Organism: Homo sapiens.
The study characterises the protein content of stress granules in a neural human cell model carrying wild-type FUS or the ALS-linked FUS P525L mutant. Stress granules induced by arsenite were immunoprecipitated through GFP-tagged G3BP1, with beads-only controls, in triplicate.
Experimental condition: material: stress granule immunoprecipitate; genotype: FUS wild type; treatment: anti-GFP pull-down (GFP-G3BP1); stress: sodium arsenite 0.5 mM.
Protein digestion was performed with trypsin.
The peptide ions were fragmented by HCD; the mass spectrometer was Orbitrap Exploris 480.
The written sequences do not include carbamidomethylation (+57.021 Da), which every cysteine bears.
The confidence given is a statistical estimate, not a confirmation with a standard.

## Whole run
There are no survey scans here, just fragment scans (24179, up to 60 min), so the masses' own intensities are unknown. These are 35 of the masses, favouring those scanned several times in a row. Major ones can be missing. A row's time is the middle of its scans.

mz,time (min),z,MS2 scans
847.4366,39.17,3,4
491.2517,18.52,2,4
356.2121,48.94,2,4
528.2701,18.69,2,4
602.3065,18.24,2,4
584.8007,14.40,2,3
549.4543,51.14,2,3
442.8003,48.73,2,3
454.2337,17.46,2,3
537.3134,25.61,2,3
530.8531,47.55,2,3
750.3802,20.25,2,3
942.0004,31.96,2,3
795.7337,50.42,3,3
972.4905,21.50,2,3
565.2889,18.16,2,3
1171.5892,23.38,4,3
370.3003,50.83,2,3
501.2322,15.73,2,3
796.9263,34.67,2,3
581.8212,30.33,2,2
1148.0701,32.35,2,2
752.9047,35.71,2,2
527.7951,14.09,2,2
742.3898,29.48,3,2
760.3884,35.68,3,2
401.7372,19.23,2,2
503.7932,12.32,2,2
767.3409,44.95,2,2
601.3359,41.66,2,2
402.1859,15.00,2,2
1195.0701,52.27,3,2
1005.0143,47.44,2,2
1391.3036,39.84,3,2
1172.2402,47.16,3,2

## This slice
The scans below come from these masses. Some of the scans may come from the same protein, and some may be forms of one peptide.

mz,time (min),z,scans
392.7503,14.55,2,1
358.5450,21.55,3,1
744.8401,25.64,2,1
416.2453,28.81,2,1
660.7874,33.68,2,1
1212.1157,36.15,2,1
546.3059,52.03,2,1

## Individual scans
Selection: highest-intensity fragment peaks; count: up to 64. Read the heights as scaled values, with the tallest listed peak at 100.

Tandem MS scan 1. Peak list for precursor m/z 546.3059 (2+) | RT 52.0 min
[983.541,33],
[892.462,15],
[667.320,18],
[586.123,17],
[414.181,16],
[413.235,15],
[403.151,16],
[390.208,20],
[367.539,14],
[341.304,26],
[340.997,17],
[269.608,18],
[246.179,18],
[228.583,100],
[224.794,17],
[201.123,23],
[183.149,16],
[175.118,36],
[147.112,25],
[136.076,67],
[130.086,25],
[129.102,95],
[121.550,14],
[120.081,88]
First choice: unknown

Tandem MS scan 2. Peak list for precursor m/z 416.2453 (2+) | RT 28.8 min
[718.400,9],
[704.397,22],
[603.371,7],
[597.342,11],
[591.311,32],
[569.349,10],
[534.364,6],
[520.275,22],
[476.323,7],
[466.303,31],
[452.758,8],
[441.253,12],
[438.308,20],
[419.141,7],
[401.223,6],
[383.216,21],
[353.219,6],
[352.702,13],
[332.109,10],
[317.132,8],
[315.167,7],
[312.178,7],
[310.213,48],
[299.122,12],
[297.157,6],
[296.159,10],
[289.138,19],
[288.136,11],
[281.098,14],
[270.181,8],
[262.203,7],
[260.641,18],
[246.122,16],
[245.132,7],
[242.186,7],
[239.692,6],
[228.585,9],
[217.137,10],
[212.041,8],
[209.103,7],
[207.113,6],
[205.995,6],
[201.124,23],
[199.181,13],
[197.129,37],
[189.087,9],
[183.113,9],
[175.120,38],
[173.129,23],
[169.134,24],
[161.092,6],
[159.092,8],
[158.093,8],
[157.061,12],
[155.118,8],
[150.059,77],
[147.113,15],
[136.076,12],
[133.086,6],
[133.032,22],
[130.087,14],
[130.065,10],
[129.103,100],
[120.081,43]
First choice: IKPVLMM (prob. 0.75) / something else (prob. 0.25)
Ions assigned: {"y1": 150.059, "y2": 281.098, "y6": 718.400, "b2": 242.186, "b4": 438.308, "b5-NH3": 534.364}

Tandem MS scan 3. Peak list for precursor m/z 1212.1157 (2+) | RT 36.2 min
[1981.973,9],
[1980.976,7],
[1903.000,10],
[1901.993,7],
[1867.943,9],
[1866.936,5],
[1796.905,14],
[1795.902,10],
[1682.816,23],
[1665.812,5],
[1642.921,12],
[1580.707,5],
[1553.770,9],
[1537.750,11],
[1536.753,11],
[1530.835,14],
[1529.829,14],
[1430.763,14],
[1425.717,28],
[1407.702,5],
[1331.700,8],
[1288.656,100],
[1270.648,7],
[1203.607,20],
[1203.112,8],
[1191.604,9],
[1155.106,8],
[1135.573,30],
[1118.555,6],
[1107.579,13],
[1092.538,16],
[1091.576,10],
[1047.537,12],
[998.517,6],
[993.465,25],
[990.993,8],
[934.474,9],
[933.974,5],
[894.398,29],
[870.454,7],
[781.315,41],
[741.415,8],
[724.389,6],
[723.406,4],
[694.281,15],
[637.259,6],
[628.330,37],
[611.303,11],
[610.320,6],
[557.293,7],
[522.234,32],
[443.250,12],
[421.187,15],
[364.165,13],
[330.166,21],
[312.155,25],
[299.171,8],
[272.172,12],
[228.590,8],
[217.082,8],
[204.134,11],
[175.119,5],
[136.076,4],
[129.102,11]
First choice: DTILNAIEQHPVVVISGDTGCGK (prob. 0.99)
Ions assigned: {"y2": 204.134, "y3": 364.165, "y4": 421.187, "y5": 522.234, "y6": 637.259, "y7": 694.281, "y8": 781.315, "y9": 894.398, "y10": 993.465, "y11": 1092.538, "y12": 1191.604, "y13": 1288.656, "y14": 1425.717, "y15": 1553.770, "y16": 1682.816, "y17": 1795.902, "y18": 1866.936, "y18++": 933.974, "y19": 1980.976, "y19++": 990.993, "y20++": 1047.537, "b2": 217.082, "b3": 330.166, "b4": 443.250, "b5": 557.293, "b6": 628.330, "b7": 741.415, "b8": 870.454, "b9": 998.517, "b10": 1135.573, "b12": 1331.700, "b13": 1430.763, "b14": 1529.829, "b15": 1642.921, "b18": 1901.993, "y1-H2O": 129.102, "y13-H2O": 1270.648, "y14-H2O": 1407.702, "y15-NH3": 1536.753, "b3-H2O": 312.155, "b6-H2O": 610.320, "b6-NH3": 611.303, "b7-H2O": 723.406, "b7-NH3": 724.389, "b10-NH3": 1118.555, "a10": 1107.579, "precursor-H2O++": 1203.112, "precursor-NH3++": 1203.607, "internal LNA": 299.171, "y18++ M+1": 934.474, "b14 M+1": 1530.835, "y15-NH3 M+1": 1537.750, "y17 M+1": 1796.905, "y18 M+1": 1867.943, "b18 M+1": 1903.000, "y19 M+1": 1981.973}

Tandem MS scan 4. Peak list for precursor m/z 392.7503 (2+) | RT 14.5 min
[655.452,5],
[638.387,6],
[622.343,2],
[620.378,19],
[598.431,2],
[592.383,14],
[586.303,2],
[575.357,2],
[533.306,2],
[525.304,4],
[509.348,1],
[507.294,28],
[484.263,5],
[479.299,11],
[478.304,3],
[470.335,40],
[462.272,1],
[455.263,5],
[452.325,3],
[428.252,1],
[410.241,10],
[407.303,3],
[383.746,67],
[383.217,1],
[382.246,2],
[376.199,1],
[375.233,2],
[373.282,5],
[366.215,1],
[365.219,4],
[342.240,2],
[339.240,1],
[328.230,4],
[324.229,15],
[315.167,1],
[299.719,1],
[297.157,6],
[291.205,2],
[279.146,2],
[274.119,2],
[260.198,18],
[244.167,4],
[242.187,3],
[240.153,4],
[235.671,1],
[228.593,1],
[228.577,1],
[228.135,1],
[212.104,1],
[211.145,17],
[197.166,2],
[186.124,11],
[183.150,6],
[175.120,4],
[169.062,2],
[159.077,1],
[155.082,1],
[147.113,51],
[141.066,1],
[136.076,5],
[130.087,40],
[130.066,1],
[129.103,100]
First choice: EGKPLLK (prob. 0.99)
Ions assigned: {"y1": 147.113, "y2": 260.198, "y3": 373.282, "y4": 470.335, "y4++": 235.671, "y5": 598.431, "y5++": 299.719, "y6": 655.452, "y6++": 328.230, "b3": 315.167, "b5": 525.304, "b6": 638.387, "y1-H2O": 129.103, "y1-NH3": 130.087, "y2-H2O": 242.187, "y4-H2O": 452.325, "y5-NH3++": 291.205, "b2-H2O": 169.062, "b3-H2O": 297.157, "b5-H2O": 507.294, "b6-H2O": 620.378, "a2": 159.077, "precursor-H2O++": 383.746, "internal PL-CO": 183.150, "internal GK": 186.124, "internal PL": 211.145, "internal PLL": 324.229, "internal KPL": 339.240}

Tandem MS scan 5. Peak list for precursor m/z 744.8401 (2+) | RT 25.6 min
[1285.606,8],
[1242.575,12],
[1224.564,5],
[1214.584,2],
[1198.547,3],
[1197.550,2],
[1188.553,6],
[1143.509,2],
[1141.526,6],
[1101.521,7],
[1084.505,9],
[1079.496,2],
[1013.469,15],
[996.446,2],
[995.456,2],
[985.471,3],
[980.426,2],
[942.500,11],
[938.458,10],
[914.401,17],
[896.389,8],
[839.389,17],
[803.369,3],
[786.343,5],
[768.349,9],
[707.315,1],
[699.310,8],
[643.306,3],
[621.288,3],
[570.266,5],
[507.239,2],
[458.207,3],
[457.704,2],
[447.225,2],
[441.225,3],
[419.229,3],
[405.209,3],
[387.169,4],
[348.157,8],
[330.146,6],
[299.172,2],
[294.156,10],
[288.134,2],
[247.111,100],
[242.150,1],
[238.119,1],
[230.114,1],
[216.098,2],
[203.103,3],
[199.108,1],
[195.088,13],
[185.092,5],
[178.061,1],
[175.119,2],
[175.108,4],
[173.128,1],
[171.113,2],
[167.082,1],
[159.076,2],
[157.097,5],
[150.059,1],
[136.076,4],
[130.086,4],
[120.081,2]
First choice: GHVFEESQVAGTPM (prob. 0.99)
Ions assigned: {"y1": 150.059, "y2": 247.111, "y3": 348.157, "b2": 195.088, "b3": 294.156, "b4": 441.225, "b5": 570.266, "b6": 699.310, "b7": 786.343, "b8": 914.401, "b8++": 457.704, "b9": 1013.469, "b9++": 507.239, "b10": 1084.505, "b11": 1141.526, "b12": 1242.575, "y3-H2O": 330.146, "y4-H2O": 387.169, "y5-H2O": 458.207, "b8-H2O": 896.389, "b9-H2O": 995.456, "b9-NH3": 996.446, "b12-H2O": 1224.564, "a9": 985.471, "a12": 1214.584, "internal GT": 159.076, "internal VA": 171.113, "internal TP": 199.108, "internal SQ": 216.098, "internal AGT": 230.114, "internal QVA": 299.172, "F immonium": 120.081}

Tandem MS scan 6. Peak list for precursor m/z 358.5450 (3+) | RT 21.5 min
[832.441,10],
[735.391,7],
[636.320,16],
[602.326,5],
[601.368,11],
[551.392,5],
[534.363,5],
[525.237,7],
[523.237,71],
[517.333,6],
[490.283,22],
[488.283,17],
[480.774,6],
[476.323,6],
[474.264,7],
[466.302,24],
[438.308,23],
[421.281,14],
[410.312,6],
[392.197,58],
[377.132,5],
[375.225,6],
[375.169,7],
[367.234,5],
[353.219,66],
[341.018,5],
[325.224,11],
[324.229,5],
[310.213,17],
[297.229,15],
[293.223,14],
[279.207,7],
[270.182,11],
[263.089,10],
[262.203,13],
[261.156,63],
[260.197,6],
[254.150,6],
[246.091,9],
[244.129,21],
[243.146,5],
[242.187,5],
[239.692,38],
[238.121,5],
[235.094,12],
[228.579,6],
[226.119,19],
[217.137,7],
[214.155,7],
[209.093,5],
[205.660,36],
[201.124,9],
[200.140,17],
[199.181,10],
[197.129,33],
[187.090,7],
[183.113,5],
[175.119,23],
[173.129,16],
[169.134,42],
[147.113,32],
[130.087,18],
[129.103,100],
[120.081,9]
First choice: IKPVLMMNK (prob. 0.99)
Ions assigned: {"y1": 147.113, "y2": 261.156, "y3": 392.197, "y4": 523.237, "y5": 636.320, "y6": 735.391, "y7": 832.441, "y8++": 480.774, "b2": 242.187, "b4": 438.308, "b5": 551.392, "y1-H2O": 129.103, "y1-NH3": 130.087, "y2-H2O": 243.146, "y2-NH3": 244.129, "y3-NH3": 375.169, "b4-NH3": 421.281, "b5-NH3": 534.363, "a4": 410.312, "internal PVL": 310.213, "internal KPV": 325.224, "internal MMN": 377.132}

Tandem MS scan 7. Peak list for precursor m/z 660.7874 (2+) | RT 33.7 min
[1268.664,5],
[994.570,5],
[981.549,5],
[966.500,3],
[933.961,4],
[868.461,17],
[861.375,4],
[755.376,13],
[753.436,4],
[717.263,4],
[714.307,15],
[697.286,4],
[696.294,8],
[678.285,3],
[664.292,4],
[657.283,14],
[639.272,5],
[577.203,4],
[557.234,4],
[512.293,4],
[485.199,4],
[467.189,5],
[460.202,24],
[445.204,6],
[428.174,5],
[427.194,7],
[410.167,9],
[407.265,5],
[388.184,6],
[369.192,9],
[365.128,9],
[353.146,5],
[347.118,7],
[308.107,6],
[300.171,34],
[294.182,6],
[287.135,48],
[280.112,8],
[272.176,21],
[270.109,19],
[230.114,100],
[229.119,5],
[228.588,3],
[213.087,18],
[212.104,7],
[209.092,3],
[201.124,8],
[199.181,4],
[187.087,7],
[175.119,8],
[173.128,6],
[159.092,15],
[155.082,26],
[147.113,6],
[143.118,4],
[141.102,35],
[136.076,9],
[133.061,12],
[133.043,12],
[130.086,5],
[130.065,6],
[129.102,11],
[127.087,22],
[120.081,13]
First choice: IWCFGPDGTGPN (prob. 0.99)
Ions assigned: {"y1": 133.061, "y2": 230.114, "y3": 287.135, "y4": 388.184, "y5": 445.204, "y7": 657.283, "y8": 714.307, "y9": 861.375, "b2": 300.171, "b3": 460.202, "b5": 664.292, "y2-H2O": 212.104, "y2-NH3": 213.087, "y3-NH3": 270.109, "y5-H2O": 427.194, "y5-NH3": 428.174, "y7-H2O": 639.272, "y8-H2O": 696.294, "y8-NH3": 697.286, "a2": 272.176, "internal GP-CO": 127.087, "internal GP": 155.082, "internal CF-CO": 280.112, "internal CF": 308.107, "internal WC": 347.118, "internal CFG": 365.128, "F immonium": 120.081, "C(cam) immonium": 133.043, "W immonium": 159.092}

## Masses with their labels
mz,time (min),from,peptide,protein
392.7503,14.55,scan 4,EGKPLLK,EEF2
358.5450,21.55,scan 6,IKPVLMMNK,EEF2
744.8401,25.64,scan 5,GHVFEESQVAGTPM,EEF2
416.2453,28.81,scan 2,IKPVLMM (uncertain),"EEF2, if the peptide is right"
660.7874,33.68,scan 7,IWCFGPDGTGPN,EEF2
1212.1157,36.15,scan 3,DTILNAIEQHPVVVISGDTGCGK,DHX30
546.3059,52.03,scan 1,unknown,-

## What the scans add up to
- Scans 4, 5, 6 and 7: 4 peptides of Elongation factor 2 (EEF2, P13639). These scans cover residues 151-159, 331-337, 649-660 and 768-781 of its 858 residues. Scan 2 may belong here too.